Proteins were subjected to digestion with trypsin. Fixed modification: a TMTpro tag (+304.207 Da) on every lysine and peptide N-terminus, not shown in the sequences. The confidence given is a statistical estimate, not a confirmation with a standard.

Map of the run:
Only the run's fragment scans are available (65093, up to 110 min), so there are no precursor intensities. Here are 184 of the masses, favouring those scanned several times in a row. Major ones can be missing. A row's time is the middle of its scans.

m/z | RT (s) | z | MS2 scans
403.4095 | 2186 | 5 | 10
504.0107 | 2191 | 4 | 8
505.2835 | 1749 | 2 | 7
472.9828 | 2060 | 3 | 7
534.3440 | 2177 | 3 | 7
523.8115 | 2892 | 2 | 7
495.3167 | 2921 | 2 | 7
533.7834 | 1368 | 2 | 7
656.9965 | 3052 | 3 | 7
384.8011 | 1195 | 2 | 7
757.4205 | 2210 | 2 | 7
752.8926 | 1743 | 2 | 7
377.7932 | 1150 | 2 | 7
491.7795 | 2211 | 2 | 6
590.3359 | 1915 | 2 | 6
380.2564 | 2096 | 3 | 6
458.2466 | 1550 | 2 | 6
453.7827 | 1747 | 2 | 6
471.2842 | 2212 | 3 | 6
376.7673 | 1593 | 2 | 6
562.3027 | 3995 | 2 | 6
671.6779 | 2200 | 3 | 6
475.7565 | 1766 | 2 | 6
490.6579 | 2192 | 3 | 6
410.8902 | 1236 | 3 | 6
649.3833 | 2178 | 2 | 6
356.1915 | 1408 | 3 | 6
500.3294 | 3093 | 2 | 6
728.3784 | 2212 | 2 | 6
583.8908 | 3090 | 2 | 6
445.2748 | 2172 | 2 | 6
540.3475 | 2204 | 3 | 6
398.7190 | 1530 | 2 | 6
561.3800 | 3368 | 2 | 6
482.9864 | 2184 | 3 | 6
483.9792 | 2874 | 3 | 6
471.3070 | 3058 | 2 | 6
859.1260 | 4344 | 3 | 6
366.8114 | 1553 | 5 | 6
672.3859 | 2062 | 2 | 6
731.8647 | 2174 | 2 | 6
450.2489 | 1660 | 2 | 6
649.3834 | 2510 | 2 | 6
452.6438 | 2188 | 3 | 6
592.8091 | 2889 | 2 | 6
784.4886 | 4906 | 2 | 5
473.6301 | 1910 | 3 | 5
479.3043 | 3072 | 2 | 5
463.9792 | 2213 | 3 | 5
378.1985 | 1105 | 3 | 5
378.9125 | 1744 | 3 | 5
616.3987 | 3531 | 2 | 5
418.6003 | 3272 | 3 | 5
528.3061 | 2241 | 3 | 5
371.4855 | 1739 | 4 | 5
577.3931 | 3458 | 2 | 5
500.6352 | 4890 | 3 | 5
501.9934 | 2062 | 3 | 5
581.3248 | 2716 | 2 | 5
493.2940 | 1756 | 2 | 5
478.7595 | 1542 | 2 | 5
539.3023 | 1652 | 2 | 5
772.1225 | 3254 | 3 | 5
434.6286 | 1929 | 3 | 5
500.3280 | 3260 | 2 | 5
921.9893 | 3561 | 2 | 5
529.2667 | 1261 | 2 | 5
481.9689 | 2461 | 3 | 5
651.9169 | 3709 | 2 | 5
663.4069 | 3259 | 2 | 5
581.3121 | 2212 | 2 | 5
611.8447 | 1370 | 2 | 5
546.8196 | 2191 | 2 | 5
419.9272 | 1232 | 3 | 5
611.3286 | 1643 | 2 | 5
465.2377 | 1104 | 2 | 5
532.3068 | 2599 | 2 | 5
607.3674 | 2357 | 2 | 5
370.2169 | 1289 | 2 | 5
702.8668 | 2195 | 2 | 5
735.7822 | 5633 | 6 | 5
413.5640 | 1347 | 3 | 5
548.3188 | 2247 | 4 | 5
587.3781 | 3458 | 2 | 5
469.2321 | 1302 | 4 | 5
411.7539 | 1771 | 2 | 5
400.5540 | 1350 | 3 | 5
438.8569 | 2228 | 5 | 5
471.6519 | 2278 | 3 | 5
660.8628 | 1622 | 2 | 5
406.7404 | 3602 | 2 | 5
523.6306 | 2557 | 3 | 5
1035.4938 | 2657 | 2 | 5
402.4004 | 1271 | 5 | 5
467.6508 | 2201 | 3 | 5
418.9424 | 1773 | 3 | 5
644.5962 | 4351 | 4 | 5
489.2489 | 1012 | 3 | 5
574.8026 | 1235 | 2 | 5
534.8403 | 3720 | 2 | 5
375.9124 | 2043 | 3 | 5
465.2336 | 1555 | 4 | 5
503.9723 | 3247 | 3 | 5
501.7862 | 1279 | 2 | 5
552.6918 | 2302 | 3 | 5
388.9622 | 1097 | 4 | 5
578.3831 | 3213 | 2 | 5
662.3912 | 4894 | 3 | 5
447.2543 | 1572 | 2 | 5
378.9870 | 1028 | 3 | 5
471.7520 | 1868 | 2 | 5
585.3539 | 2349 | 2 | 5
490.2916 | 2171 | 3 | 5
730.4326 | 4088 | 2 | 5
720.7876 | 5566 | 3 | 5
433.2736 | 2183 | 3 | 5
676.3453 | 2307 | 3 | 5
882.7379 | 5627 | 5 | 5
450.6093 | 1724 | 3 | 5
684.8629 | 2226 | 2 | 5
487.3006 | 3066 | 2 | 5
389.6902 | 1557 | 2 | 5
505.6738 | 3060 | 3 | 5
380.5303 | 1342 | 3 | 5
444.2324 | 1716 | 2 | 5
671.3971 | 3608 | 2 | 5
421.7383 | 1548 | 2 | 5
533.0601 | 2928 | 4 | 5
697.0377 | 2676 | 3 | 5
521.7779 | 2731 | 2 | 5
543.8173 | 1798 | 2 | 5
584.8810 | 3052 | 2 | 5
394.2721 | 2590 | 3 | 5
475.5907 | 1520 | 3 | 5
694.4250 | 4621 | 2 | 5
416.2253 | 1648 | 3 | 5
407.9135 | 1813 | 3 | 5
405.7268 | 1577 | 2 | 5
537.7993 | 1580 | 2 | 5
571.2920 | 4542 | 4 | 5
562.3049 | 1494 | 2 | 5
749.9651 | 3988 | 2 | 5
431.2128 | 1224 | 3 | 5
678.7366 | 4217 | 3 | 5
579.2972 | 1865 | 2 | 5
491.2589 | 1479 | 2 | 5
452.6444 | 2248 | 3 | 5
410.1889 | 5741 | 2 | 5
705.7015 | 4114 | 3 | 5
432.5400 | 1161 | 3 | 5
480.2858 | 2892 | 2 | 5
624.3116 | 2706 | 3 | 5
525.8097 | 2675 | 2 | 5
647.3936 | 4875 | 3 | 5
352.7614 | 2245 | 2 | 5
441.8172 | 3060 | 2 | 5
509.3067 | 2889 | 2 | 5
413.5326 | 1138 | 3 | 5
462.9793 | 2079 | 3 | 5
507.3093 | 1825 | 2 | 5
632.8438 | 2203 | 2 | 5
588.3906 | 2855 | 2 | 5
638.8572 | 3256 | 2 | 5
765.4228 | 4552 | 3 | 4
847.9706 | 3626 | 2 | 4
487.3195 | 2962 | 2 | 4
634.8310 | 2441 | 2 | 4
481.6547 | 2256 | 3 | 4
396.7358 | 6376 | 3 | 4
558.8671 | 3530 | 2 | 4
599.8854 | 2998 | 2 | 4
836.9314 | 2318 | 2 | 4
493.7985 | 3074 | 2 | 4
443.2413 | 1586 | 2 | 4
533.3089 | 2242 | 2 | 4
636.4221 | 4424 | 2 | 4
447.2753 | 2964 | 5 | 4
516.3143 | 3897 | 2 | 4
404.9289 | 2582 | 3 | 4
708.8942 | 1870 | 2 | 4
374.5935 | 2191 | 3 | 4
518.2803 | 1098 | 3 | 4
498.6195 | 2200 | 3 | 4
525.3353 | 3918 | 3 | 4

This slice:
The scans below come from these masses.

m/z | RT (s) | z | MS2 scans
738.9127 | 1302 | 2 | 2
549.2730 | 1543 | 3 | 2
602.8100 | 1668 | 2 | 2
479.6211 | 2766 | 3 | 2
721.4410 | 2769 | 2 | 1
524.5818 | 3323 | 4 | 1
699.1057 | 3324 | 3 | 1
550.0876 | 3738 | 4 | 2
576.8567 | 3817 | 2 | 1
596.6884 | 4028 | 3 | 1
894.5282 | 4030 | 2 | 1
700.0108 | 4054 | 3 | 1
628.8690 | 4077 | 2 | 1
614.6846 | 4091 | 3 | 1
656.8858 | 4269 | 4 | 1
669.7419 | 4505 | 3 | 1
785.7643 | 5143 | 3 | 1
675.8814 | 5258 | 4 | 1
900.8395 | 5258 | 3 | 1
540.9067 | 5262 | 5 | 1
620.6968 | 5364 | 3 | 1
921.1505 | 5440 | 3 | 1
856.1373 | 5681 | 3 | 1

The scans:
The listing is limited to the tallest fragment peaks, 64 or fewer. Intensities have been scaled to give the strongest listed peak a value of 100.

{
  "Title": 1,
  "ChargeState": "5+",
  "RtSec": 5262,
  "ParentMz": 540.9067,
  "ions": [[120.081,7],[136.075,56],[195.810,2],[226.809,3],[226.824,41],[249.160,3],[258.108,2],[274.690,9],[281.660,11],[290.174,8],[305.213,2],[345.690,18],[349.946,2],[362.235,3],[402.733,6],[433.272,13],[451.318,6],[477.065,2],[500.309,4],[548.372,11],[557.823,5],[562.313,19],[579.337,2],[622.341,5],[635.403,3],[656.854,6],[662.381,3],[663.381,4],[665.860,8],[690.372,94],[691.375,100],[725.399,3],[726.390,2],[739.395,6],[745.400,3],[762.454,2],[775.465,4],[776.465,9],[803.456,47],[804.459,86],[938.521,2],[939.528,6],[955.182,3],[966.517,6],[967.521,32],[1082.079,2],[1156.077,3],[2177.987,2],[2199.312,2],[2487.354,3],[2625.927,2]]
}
Interpreted peaks: 120.081 = immonium F, 274.690 = y2²⁺, 305.213 = intact tag, 451.318 = y1, 500.309 = b3²⁺, 548.372 = y2, 557.823 = b4²⁺, 622.341 = b5²⁺, 635.403 = y3, 656.854 = b6-H2O²⁺, 665.860 = b6²⁺, 739.395 = b7²⁺
Best hit: DFKDESFISQFLSPK
P(correct): 0.90

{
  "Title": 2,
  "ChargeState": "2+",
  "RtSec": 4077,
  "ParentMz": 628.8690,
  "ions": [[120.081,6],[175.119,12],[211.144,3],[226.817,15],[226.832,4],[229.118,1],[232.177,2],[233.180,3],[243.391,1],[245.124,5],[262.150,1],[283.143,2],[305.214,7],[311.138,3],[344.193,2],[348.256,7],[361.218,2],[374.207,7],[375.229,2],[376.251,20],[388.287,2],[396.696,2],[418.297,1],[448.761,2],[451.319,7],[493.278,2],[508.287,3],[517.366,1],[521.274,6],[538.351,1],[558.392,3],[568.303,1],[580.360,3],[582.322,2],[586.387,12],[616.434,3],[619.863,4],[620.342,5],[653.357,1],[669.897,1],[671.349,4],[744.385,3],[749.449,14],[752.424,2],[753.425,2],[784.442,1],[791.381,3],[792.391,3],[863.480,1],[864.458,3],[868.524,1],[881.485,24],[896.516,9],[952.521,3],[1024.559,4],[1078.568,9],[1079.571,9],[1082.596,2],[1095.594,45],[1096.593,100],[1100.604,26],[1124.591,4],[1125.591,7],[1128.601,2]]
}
Interpreted peaks: 120.081 = immonium F, 175.119 = y1, 245.124 = y2-NH3, 262.150 = y2, 305.214 = intact tag, 344.193 = y3-NH3, 348.256 = a1, 361.218 = y3, 374.207 = internal PIY, 376.251 = b1, 508.287 = y4, 521.274 = internal PIYF, 558.392 = a3, 586.387 = b3, 619.863 = p-H2O²⁺, 620.342 = internal PIYFV, 671.349 = y5, 749.449 = b4, 863.480 = y7-H2O, 864.458 = y7-NH3, 868.524 = a5, 881.485 = y7, 896.516 = b5
Best hit: APIYFVSR
P(correct): 0.99

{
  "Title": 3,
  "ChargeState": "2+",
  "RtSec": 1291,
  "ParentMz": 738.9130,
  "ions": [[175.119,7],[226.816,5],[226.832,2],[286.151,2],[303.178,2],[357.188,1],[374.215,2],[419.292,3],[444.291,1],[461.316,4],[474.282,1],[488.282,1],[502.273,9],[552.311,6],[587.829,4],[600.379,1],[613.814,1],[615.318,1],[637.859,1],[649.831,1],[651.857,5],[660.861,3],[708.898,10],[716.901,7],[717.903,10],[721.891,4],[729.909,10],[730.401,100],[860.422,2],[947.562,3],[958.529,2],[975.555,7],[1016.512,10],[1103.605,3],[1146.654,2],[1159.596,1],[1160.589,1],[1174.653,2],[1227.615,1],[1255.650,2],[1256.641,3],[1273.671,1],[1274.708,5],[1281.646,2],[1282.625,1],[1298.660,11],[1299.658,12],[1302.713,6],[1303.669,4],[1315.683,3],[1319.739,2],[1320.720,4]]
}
Interpreted peaks: 175.119 = y1, 286.151 = y2-NH3, 303.178 = y2, 357.188 = y3-NH3, 374.215 = y3, 461.316 = b1, 488.282 = b6²⁺, 502.273 = y4, 552.311 = b7²⁺, 587.829 = b8²⁺, 600.379 = b3-NH3, 651.857 = b9²⁺, 729.909 = p-H2O²⁺, 730.401 = p-NH3²⁺, 860.422 = y7, 947.562 = a6, 958.529 = b6-NH3, 975.555 = b6, 1016.512 = y9, 1103.605 = b7, 1146.654 = a8, 1174.653 = b8, 1274.708 = a9, 1302.713 = b9
Best hit: RGVTQEQAQR
P(correct): 0.99

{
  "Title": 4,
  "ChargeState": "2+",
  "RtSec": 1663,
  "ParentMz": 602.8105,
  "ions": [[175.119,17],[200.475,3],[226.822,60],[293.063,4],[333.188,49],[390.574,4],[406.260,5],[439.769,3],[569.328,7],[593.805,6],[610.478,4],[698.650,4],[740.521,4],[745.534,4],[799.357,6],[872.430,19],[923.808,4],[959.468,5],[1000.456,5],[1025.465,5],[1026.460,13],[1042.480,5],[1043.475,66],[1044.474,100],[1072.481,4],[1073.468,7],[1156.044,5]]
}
Interpreted peaks: 175.119 = y1, 333.188 = y3, 406.260 = b1, 569.328 = b2, 593.805 = p-H2O²⁺, 799.357 = y7, 872.430 = b5, 959.468 = b6
Best hit: TYTSDSAR
P(correct): 0.98

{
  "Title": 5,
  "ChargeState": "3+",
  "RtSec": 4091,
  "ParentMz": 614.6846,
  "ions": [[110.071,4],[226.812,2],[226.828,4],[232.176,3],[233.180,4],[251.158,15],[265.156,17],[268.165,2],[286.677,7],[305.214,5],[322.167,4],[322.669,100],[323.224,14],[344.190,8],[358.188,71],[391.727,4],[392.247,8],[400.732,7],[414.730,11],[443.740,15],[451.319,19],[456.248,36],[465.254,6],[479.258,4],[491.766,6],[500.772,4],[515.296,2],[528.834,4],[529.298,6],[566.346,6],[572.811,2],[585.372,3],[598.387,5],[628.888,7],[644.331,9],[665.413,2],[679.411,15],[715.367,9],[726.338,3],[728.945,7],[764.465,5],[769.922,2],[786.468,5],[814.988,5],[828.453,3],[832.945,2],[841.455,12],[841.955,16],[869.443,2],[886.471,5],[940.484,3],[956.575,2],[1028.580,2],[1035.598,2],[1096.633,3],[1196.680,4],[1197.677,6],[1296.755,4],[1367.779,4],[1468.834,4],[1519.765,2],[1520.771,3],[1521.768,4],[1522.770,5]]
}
Interpreted peaks: 305.214 = intact tag, 443.740 = b4²⁺, 451.319 = y1, 479.258 = b5²⁺, 598.387 = y2, 786.468 = y4, 869.443 = b4-NH3, 886.471 = b4, 940.484 = b5-NH3, 956.575 = y6
Best hit: RFYDAVSTFK
P(correct): 0.90

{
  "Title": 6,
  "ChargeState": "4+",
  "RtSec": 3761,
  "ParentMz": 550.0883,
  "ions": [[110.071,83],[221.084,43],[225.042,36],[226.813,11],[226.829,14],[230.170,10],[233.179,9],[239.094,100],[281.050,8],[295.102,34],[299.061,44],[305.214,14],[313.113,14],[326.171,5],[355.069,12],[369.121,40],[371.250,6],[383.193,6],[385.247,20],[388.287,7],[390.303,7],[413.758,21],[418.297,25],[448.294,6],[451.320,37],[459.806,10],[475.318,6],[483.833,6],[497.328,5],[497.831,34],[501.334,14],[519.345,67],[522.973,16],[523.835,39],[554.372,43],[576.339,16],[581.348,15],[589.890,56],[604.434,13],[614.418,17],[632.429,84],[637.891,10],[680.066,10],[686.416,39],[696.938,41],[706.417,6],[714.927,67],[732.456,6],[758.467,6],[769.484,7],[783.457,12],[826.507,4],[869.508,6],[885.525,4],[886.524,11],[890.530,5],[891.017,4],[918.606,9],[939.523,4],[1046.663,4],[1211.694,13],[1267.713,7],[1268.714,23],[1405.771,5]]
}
Interpreted peaks: 110.071 = immonium H, 305.214 = intact tag, 326.171 = internal PLD, 383.193 = internal GPLD, 385.247 = b4²⁺, 390.303 = a1, 413.758 = b5²⁺, 418.297 = b1, 459.806 = y5²⁺, 501.334 = b2-H2O, 519.345 = b2, 523.835 = y6²⁺, 576.339 = b8²⁺, 581.348 = y7²⁺, 604.434 = a3, 614.418 = b3-H2O, 632.429 = b3, 637.891 = y8²⁺, 686.416 = y9²⁺, 706.417 = y10-NH3²⁺, 714.927 = y10²⁺, 769.484 = b4, 783.457 = y11²⁺, 826.507 = b5, 890.530 = y13²⁺, 918.606 = y5, 1046.663 = y6
Best hit: ITLHGPLDQPTLKR
P(correct): 0.99

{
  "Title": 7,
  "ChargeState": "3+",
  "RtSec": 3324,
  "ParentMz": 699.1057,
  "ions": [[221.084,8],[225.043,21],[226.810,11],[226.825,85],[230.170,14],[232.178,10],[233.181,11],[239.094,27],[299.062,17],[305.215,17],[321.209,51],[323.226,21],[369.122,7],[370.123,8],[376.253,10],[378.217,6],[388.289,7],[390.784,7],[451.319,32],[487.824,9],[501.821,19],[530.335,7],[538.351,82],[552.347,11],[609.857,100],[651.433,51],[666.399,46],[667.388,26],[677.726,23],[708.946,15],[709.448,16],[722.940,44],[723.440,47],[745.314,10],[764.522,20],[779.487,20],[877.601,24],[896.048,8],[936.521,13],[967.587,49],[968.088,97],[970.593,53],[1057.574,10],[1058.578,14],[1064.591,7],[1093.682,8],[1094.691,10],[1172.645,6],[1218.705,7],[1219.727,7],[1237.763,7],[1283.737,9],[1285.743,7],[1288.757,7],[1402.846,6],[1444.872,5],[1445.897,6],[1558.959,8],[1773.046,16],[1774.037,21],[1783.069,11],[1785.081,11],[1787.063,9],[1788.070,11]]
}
Interpreted peaks: 305.215 = intact tag, 376.253 = b1, 451.319 = y1, 501.821 = b4²⁺, 538.351 = y2, 552.347 = b5²⁺, 609.857 = b6²⁺, 651.433 = y3, 666.399 = b7²⁺, 722.940 = b8²⁺, 723.440 = b8²⁺ M+1, 764.522 = y4, 779.487 = b9²⁺, 877.601 = y5, 1093.682 = y7, 1094.691 = y7 M+1, 1218.705 = b6, 1444.872 = b8
Best hit: AKGHTDLLISK
P(correct): 0.99

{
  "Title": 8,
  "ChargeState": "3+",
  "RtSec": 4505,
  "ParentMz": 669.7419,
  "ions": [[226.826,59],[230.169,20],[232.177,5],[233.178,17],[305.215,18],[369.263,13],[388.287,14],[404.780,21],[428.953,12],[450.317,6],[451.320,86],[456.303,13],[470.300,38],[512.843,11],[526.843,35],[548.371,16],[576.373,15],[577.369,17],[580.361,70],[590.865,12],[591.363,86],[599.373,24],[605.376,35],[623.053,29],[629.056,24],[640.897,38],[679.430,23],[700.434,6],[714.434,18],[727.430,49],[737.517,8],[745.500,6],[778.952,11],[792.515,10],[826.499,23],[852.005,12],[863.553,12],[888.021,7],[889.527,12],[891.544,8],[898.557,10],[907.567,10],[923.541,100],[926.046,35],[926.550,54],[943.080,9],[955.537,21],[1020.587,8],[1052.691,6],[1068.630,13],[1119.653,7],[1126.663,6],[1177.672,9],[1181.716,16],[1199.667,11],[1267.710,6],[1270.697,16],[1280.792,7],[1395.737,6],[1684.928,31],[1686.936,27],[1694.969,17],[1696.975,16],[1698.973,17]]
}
Interpreted peaks: 305.215 = intact tag, 369.263 = b1²⁺, 404.780 = b2²⁺, 451.320 = y1, 470.300 = b3²⁺, 526.843 = b4²⁺, 580.361 = y2, 591.363 = b5²⁺, 640.897 = b6²⁺, 714.434 = b7²⁺, 727.430 = y3, 737.517 = b1, 778.952 = b8²⁺, 826.499 = y4, 955.537 = y5, 1068.630 = y6, 1181.716 = b5, 1199.667 = y7, 1270.697 = y8, 1280.792 = b6
Best hit: KAMIEVFEK
P(correct): 0.99

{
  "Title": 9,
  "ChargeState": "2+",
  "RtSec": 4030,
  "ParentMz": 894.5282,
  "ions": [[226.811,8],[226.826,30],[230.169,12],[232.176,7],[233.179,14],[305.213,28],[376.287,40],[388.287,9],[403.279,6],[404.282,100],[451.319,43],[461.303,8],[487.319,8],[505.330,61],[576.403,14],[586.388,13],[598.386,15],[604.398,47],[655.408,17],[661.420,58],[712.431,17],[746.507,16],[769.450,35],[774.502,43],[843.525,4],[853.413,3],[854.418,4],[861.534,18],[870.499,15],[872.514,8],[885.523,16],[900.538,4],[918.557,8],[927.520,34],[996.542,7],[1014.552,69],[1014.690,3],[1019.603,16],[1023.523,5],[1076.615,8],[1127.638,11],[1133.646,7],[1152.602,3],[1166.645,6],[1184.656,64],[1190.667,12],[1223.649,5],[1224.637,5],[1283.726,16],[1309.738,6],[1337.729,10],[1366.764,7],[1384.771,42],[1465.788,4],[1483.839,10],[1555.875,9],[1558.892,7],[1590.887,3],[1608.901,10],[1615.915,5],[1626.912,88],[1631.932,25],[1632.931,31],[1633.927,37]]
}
Interpreted peaks: 305.213 = intact tag, 376.287 = a1, 404.282 = b1, 451.319 = y1, 487.319 = b2-H2O, 505.330 = b2, 576.403 = a3, 586.388 = b3-H2O, 598.386 = y2, 604.398 = b3, 655.408 = y3, 661.420 = b4, 712.431 = y4, 746.507 = a5, 769.450 = y5, 774.502 = b5, 843.525 = b6-H2O, 861.534 = b6, 870.499 = y6, 885.523 = p-H2O²⁺, 900.538 = b7-H2O, 918.557 = b7, 927.520 = y7, 996.542 = y8-H2O, 1014.552 = y8, 1019.603 = b8, 1127.638 = y9, 1133.646 = b10, 1166.645 = y10-H2O, 1184.656 = y10, 1190.667 = b11, 1283.726 = y11, 1309.738 = a12, 1337.729 = b12, 1366.764 = y12-H2O, 1384.771 = y12
Best hit: VTVGISGTGGGFK
P(correct): 0.99

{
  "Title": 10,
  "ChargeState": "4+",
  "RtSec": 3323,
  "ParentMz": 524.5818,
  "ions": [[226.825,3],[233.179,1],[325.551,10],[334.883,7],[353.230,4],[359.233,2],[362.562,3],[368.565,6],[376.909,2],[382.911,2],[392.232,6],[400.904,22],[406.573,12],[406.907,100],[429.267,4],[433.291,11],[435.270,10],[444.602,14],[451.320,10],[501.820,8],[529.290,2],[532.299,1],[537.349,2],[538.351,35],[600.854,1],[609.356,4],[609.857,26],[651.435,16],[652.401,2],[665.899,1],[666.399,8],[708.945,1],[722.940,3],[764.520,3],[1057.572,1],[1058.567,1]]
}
Same neutral mass as scan 7, in a different charge state and at about the same time. Recurring here: that scan's b4²⁺, b6²⁺, b7²⁺, b8²⁺, y1, y2, y3 and y4.
Interpreted peaks: 334.883 = b4³⁺, 368.565 = b5³⁺, 406.907 = b6³⁺, 433.291 = b3²⁺, 444.602 = b7³⁺, 451.320 = y1, 501.820 = b4²⁺, 538.351 = y2, 600.854 = b6-H2O²⁺, 609.857 = b6²⁺, 651.435 = y3, 666.399 = b7²⁺, 722.940 = b8²⁺, 764.520 = y4
Best hit: AKGHTDLLISK
P(correct): 0.99

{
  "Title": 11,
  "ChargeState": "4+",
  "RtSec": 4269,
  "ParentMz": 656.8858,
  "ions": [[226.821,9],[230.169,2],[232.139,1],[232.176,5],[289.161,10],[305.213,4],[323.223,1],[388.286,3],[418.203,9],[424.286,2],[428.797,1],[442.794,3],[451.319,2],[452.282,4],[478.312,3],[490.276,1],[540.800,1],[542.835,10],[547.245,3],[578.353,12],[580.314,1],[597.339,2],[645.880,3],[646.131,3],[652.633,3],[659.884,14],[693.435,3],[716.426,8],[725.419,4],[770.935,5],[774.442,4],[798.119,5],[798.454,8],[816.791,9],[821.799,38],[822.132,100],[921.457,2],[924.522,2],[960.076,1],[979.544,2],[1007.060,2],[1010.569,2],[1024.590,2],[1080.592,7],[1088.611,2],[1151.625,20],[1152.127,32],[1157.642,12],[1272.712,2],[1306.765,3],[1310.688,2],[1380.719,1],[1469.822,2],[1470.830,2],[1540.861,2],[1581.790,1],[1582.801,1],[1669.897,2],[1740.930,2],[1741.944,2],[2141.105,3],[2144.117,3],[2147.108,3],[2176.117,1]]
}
Interpreted peaks: 232.139 = y2, 289.161 = y3, 305.213 = intact tag, 418.203 = y4, 424.286 = a1, 442.794 = b2²⁺, 452.282 = b1, 478.312 = b3²⁺, 490.276 = y6²⁺, 540.800 = y7²⁺, 542.835 = b4²⁺, 547.245 = y5, 578.353 = b5²⁺, 597.339 = y8²⁺, 652.633 = p-NH3⁴⁺, 659.884 = b6²⁺, 693.435 = b10³⁺, 716.426 = b7²⁺, 770.935 = y11²⁺, 979.544 = y6, 1080.592 = y7, 1306.765 = y9, 1469.822 = y10, 1470.830 = y10 M+1, 1540.861 = y11, 1669.897 = y12, 1740.930 = y13, 1741.944 = y13 M+1
Best hit: FKAEAYILTKEEGGR
P(correct): 0.99

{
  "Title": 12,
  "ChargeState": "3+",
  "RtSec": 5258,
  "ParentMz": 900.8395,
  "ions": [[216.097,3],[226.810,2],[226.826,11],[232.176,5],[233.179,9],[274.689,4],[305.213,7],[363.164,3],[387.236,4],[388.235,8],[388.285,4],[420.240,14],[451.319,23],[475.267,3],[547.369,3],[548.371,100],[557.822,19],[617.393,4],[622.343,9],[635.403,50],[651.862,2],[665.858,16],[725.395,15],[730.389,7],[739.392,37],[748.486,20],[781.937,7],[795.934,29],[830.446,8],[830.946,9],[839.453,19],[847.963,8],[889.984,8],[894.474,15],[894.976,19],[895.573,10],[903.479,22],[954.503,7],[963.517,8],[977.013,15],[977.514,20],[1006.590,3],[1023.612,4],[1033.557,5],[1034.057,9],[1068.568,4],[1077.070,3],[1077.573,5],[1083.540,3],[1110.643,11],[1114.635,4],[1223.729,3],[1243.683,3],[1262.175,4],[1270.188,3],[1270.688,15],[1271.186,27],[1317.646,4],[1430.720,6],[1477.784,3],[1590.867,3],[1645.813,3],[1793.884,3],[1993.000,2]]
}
The same neutral mass as scan 1, at another charge and at about the same time. Shared peaks include scan 1's b4²⁺, b5²⁺, b6²⁺, b7²⁺, y1, y2, y2²⁺ and y3.
Interpreted peaks: 216.097 = internal SQ, 274.689 = y2²⁺, 305.213 = intact tag, 363.164 = internal SQF, 420.240 = b1, 451.319 = y1, 548.371 = y2, 557.822 = b4²⁺, 617.393 = y3-H2O, 622.343 = b5²⁺, 635.403 = y3, 665.858 = b6²⁺, 730.389 = b7-H2O²⁺, 739.392 = b7²⁺, 748.486 = y4, 795.934 = b8²⁺, 830.446 = b9-H2O²⁺, 830.946 = b9-H2O²⁺ M+1, 839.453 = b9²⁺, 894.474 = b10-H2O²⁺, 894.976 = b10-H2O²⁺ M+1, 903.479 = b10²⁺, 977.013 = b11²⁺, 977.514 = b11²⁺ M+1, 1006.590 = y6-NH3, 1023.612 = y6, 1033.557 = b12²⁺, 1034.057 = b12²⁺ M+1, 1068.568 = b13-NH3²⁺, 1077.070 = b13²⁺, 1077.573 = b13²⁺ M+1, 1110.643 = y7, 1114.635 = b4, 1223.729 = y8, 1243.683 = b5, 1477.784 = b7, 1590.867 = b8
Best hit: DFKDESFISQFLSPK
P(correct): 0.99

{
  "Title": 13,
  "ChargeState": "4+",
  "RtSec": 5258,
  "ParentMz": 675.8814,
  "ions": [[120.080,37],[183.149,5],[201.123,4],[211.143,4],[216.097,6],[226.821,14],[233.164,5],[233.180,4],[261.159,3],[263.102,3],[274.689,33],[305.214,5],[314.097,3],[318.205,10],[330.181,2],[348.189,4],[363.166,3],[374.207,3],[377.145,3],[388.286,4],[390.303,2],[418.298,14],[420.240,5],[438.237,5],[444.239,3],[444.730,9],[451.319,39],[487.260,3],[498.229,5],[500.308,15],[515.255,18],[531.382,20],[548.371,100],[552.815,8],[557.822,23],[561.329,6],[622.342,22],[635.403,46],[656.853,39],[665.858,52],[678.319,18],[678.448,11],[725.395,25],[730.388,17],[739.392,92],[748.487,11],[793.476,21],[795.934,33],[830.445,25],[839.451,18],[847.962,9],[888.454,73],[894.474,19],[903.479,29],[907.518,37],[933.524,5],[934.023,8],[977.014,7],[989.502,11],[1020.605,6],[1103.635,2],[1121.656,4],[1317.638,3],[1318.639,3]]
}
Same neutral mass as scan 12, at another charge and at about the same time. Recurring here: that scan's b9²⁺, b10²⁺, b11²⁺, y1, y2, y2²⁺, y3 and y4.
Interpreted peaks: 120.080 = immonium F, 201.123 = internal IS, 216.097 = internal SQ, 233.164 = internal FI-CO, 261.159 = internal FI, 274.689 = y2²⁺, 305.214 = intact tag, 318.205 = y3²⁺, 330.181 = internal SFI-H2O, 348.189 = internal SFI, 363.166 = internal SQF, 420.240 = b1, 451.319 = y1, 500.308 = b3²⁺, 548.371 = y2, 557.822 = b4²⁺, 622.342 = b5²⁺, 635.403 = y3, 656.853 = b6-H2O²⁺, 665.858 = b6²⁺, 730.388 = b7-H2O²⁺, 739.392 = b7²⁺, 748.487 = y4, 795.934 = b8²⁺, 830.445 = b9-H2O²⁺, 839.451 = b9²⁺, 894.474 = b10-H2O²⁺, 903.479 = b10²⁺, 977.014 = b11²⁺
Best hit: DFKDESFISQFLSPK
P(correct): 0.99

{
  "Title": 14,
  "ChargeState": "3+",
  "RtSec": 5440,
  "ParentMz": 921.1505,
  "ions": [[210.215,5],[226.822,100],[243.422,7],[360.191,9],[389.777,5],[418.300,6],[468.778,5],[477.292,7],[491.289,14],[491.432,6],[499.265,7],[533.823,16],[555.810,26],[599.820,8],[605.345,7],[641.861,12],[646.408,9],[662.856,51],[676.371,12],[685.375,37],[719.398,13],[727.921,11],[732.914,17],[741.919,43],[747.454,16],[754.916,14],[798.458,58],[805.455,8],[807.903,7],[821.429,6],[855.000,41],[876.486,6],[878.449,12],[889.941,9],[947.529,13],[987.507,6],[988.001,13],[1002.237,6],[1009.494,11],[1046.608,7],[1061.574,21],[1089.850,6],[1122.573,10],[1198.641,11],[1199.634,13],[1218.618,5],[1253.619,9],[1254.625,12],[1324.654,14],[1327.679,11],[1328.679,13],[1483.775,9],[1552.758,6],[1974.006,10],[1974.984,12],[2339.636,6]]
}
Interpreted peaks: 418.300 = b1, 491.289 = b6²⁺, 499.265 = y4-NH3, 555.810 = b7²⁺, 605.345 = b8²⁺, 646.408 = b3, 662.856 = b9²⁺, 719.398 = b10²⁺, 747.454 = b4, 754.916 = b11²⁺, 821.429 = y7, 878.449 = y8, 1009.494 = y9, 1122.573 = y10, 1253.619 = y11, 1254.625 = y11 M+1, 1324.654 = y12, 1552.758 = y14
Best hit: IVETPHEVDLAMIMGTGFPPFR
P(correct): 0.99

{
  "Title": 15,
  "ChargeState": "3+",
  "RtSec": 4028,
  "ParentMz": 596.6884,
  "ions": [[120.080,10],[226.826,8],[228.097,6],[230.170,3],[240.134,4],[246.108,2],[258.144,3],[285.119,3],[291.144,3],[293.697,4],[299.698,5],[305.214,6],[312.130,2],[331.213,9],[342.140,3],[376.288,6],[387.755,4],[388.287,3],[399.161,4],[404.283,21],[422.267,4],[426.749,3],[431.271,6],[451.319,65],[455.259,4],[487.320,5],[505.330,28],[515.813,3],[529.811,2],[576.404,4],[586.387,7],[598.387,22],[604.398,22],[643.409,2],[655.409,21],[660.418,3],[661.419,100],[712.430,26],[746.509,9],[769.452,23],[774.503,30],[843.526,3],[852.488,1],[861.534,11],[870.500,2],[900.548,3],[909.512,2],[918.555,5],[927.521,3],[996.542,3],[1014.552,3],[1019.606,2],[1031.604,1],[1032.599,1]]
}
Same neutral mass as scan 9, in a different charge state and at about the same time. The peaks in common include that scan's y1, y2, y3, y4, y5, y6, y7 and y8.
Interpreted peaks: 120.080 = immonium F, 228.097 = internal SGT-H2O, 240.134 = internal TVG-H2O, 246.108 = internal SGT, 258.144 = internal TVG, 299.698 = y2²⁺, 305.214 = intact tag, 376.288 = a1, 404.283 = b1, 426.749 = y6-H2O²⁺, 451.319 = y1, 455.259 = y7-H2O²⁺, 487.320 = b2-H2O, 505.330 = b2, 576.404 = a3, 586.387 = b3-H2O, 598.387 = y2, 604.398 = b3, 643.409 = b4-H2O, 655.409 = y3, 661.419 = b4, 712.430 = y4, 746.509 = a5, 769.452 = y5, 774.503 = b5, 843.526 = b6-H2O, 852.488 = y6-H2O, 861.534 = b6, 870.500 = y6, 900.548 = b7-H2O, 909.512 = y7-H2O, 918.555 = b7, 927.521 = y7, 996.542 = y8-H2O, 1014.552 = y8, 1019.606 = b8
Best hit: VTVGISGTGGGFK
P(correct): 0.99

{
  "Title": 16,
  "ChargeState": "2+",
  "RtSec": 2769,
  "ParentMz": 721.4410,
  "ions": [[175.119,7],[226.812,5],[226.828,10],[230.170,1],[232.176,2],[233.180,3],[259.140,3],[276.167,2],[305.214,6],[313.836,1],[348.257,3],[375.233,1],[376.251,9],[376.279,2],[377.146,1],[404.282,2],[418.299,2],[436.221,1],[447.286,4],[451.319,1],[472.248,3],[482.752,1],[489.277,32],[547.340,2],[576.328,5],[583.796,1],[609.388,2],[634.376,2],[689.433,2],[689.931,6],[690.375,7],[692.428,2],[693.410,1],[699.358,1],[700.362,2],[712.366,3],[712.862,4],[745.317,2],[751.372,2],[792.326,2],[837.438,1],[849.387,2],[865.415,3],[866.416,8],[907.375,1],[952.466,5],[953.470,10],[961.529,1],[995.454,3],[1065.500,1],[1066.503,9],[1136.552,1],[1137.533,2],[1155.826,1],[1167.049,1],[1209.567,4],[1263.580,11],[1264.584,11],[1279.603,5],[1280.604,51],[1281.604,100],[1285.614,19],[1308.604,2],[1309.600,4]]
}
Interpreted peaks: none
Best hit: unknown
Several fragments fit a peptide of similar m/z: AAENFDNVTR/2 at m/z 720.87, with 175.119 = y1, 276.167 = y2, 375.233 = y3, 447.286 = b2, 489.277 = y4, 576.328 = b3, 690.375 = b4, 751.372 = y6, 837.438 = b5, 865.415 = y7, 952.466 = b6, 1065.500 = y9

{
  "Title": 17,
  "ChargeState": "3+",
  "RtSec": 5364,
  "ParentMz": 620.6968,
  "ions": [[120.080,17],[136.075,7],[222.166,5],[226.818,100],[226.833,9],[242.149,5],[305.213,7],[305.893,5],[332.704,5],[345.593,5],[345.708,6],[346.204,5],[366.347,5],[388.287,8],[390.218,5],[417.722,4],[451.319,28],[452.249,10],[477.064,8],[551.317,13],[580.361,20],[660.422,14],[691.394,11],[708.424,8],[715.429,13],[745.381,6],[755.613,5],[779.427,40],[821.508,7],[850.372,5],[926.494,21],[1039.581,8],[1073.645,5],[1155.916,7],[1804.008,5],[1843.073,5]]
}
Interpreted peaks: 120.080 = immonium F, 242.149 = internal LQ, 305.213 = intact tag, 345.708 = y3-H2O²⁺, 346.204 = y3-NH3²⁺, 451.319 = y1, 452.249 = b1, 551.317 = b2, 580.361 = y2, 691.394 = y3-NH3, 708.424 = y3, 715.429 = b4-CH4SO, 779.427 = b4, 821.508 = y4, 926.494 = b5, 1039.581 = b6
Best hit: M(+15.99)VLDFLLQEK
P(correct): 0.99

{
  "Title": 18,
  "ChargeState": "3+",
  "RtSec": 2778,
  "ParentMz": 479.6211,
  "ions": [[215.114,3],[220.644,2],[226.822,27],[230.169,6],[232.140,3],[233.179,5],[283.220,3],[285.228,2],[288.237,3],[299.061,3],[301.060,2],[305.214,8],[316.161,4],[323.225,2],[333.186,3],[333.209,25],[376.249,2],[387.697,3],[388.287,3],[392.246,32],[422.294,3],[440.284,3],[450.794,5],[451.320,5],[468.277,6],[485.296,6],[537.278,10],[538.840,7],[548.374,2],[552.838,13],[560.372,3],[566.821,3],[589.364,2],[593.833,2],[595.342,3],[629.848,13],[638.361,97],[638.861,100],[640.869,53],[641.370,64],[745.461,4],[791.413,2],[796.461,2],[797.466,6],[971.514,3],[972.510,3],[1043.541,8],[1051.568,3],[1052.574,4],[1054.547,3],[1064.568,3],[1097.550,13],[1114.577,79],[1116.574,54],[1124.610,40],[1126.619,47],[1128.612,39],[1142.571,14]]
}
Interpreted peaks: 215.114 = y2-NH3, 232.140 = y2, 305.214 = intact tag, 316.161 = y3-NH3, 333.186 = y3, 440.284 = a1, 450.794 = b2²⁺, 468.277 = b1, 485.296 = y6²⁺, 537.278 = y5, 552.838 = b4²⁺
Best hit: YKGFTGR
P(correct): 0.90

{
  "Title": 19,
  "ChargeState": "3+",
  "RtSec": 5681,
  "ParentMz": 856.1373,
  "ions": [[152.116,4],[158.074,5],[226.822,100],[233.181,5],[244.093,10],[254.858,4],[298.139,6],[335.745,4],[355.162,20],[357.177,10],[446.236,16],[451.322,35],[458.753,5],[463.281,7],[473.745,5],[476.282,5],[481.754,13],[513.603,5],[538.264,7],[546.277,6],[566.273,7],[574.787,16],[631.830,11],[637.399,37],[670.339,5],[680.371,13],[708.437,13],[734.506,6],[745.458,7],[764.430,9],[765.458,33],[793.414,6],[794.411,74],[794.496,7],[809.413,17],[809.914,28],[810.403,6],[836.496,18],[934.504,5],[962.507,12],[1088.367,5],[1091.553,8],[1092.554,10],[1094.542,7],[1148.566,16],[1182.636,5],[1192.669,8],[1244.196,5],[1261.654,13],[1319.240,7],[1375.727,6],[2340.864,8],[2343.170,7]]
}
Interpreted peaks: 244.093 = internal NE, 298.139 = internal PAE, 355.162 = internal PAEG, 357.177 = internal INE, 451.322 = y1, 476.282 = b2, 637.399 = y2, 680.371 = b4, 708.437 = y3, 765.458 = y4, 794.411 = b5, 836.496 = y5, 934.504 = a7, 962.507 = b7, 1091.553 = b8, 1092.554 = b8 M+1, 1148.566 = b9, 1192.669 = y8, 1261.654 = b10
Best hit: GNGFNPAEGLINELAGAWK
P(correct): 0.99

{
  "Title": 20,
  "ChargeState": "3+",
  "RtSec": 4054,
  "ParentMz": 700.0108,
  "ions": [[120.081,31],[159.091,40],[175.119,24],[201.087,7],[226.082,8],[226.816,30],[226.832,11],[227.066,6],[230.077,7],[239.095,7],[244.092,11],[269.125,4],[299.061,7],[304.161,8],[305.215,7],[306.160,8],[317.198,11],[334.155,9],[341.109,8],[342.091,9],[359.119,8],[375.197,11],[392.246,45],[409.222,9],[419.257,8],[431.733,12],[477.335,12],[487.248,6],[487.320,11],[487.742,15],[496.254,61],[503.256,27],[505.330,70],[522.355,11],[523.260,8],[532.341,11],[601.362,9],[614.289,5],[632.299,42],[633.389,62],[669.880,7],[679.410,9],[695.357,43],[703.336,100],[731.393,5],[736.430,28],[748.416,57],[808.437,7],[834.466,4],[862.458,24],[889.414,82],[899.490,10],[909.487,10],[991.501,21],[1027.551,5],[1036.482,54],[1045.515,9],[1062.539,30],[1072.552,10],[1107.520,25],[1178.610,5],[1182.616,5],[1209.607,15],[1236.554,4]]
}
Interpreted peaks: 120.081 = immonium F, 159.091 = immonium W, 175.119 = y1, 201.087 = internal EA, 230.077 = internal DN, 244.092 = internal QD, 304.161 = y2, 305.215 = intact tag, 306.160 = internal FW-CO, 334.155 = internal FW, 341.109 = internal DNE-H2O, 359.119 = internal DNE, 375.197 = y3, 392.246 = b1, 477.335 = a2, 487.320 = b2-H2O, 503.256 = y4, 505.330 = b2, 614.289 = y5-H2O, 632.299 = y5, 633.389 = b3, 703.336 = y6, 731.393 = b4-NH3, 748.416 = b4, 834.466 = a5, 862.458 = b5, 889.414 = y7, 991.501 = b6, 1036.482 = y8, 1045.515 = b7-NH3, 1062.539 = b7, 1107.520 = y9, 1209.607 = b8, 1236.554 = y10
Best hit: SIQDNEAFWAEQAER
P(correct): 0.99

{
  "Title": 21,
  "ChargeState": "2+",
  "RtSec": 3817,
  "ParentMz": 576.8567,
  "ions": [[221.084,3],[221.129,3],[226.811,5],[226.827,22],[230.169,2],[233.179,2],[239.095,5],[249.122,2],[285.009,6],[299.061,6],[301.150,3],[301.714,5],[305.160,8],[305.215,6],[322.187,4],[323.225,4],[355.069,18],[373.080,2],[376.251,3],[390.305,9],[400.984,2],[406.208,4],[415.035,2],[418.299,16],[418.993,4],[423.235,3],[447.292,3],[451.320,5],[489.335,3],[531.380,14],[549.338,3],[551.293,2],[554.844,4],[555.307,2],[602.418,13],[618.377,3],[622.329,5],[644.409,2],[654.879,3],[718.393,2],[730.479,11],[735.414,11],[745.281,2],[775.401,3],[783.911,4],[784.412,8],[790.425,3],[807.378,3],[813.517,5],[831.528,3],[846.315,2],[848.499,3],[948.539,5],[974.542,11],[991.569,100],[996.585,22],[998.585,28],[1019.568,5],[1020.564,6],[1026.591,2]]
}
Interpreted peaks: 301.150 = internal AQT, 305.160 = y2-NH3, 305.215 = intact tag, 322.187 = y2, 390.305 = a1, 406.208 = y3-NH3, 418.299 = b1, 423.235 = y3, 531.380 = b2, 551.293 = y4, 602.418 = b3, 622.329 = y5, 718.393 = y6-NH3, 730.479 = b4, 735.414 = y6, 813.517 = b5-H2O, 831.528 = b5
Best hit: IIAQTFR
P(correct): 0.99

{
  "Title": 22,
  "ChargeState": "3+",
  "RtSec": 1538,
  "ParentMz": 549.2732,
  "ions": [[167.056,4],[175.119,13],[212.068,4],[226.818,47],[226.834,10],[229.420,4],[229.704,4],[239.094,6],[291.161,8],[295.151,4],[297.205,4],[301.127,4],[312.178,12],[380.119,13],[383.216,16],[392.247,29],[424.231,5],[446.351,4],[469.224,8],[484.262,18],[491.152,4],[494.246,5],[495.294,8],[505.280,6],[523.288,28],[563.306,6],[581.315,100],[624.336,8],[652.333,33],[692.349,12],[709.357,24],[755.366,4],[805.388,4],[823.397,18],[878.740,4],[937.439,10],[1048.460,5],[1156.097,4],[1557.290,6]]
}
Interpreted peaks: 175.119 = y1, 291.161 = y5²⁺, 295.151 = y2-NH3, 312.178 = y2, 383.216 = y3, 392.247 = b1, 484.262 = y4, 495.294 = a2, 505.280 = b2-H2O, 523.288 = b2, 563.306 = y5-H2O, 581.315 = y5, 624.336 = a3, 652.333 = b3, 692.349 = y6-NH3, 709.357 = b4, 805.388 = b5-H2O, 823.397 = b5, 937.439 = b6, 1048.460 = b7-NH3
Best hit: SMEGNNQPTAHR
P(correct): 0.99

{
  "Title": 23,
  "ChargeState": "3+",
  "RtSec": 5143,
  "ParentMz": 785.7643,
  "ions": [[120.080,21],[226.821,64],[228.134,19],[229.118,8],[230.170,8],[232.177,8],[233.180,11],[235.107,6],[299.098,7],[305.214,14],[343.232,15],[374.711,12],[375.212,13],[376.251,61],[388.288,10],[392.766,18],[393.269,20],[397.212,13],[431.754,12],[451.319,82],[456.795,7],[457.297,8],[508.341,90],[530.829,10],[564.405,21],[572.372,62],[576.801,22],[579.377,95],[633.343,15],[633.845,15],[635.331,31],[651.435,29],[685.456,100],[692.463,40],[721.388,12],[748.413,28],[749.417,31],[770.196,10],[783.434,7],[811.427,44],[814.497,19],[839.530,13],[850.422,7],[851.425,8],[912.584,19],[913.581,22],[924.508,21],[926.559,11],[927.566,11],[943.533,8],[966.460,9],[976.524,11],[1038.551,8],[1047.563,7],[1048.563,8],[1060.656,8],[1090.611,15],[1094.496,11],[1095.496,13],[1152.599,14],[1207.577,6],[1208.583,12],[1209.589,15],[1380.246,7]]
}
Interpreted peaks: 120.080 = immonium F, 305.214 = intact tag, 451.319 = y1, 564.405 = y2, 651.435 = y3, 783.434 = a5, 811.427 = b5, 814.497 = y4, 924.508 = b6, 943.533 = y5, 1038.551 = b7, 1090.611 = y6, 1152.599 = b8
Best hit: GYGTQINNIFEYSLK
P(correct): 0.99

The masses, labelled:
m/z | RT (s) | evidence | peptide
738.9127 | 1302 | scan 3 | RGVTQEQAQR
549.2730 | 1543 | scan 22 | SMEGNNQPTAHR
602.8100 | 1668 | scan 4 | TYTSDSAR
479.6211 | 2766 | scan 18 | YKGFTGR
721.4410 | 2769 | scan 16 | no label
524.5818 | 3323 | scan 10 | AKGHTDLLISK
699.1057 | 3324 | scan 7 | AKGHTDLLISK
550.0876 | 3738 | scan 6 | ITLHGPLDQPTLKR
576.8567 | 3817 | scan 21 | IIAQTFR
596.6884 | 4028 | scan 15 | VTVGISGTGGGFK
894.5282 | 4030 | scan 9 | VTVGISGTGGGFK
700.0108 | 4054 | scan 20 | SIQDNEAFWAEQAER
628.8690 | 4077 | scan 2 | APIYFVSR
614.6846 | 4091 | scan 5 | RFYDAVSTFK
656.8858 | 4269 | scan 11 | FKAEAYILTKEEGGR
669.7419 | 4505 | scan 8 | KAMIEVFEK
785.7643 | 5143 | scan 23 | GYGTQINNIFEYSLK
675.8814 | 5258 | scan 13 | DFKDESFISQFLSPK
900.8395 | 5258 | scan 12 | DFKDESFISQFLSPK
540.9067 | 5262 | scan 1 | DFKDESFISQFLSPK
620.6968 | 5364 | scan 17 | M(+15.99)VLDFLLQEK
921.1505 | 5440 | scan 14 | IVETPHEVDLAMIMGTGFPPFR
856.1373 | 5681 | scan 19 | GNGFNPAEGLINELAGAWK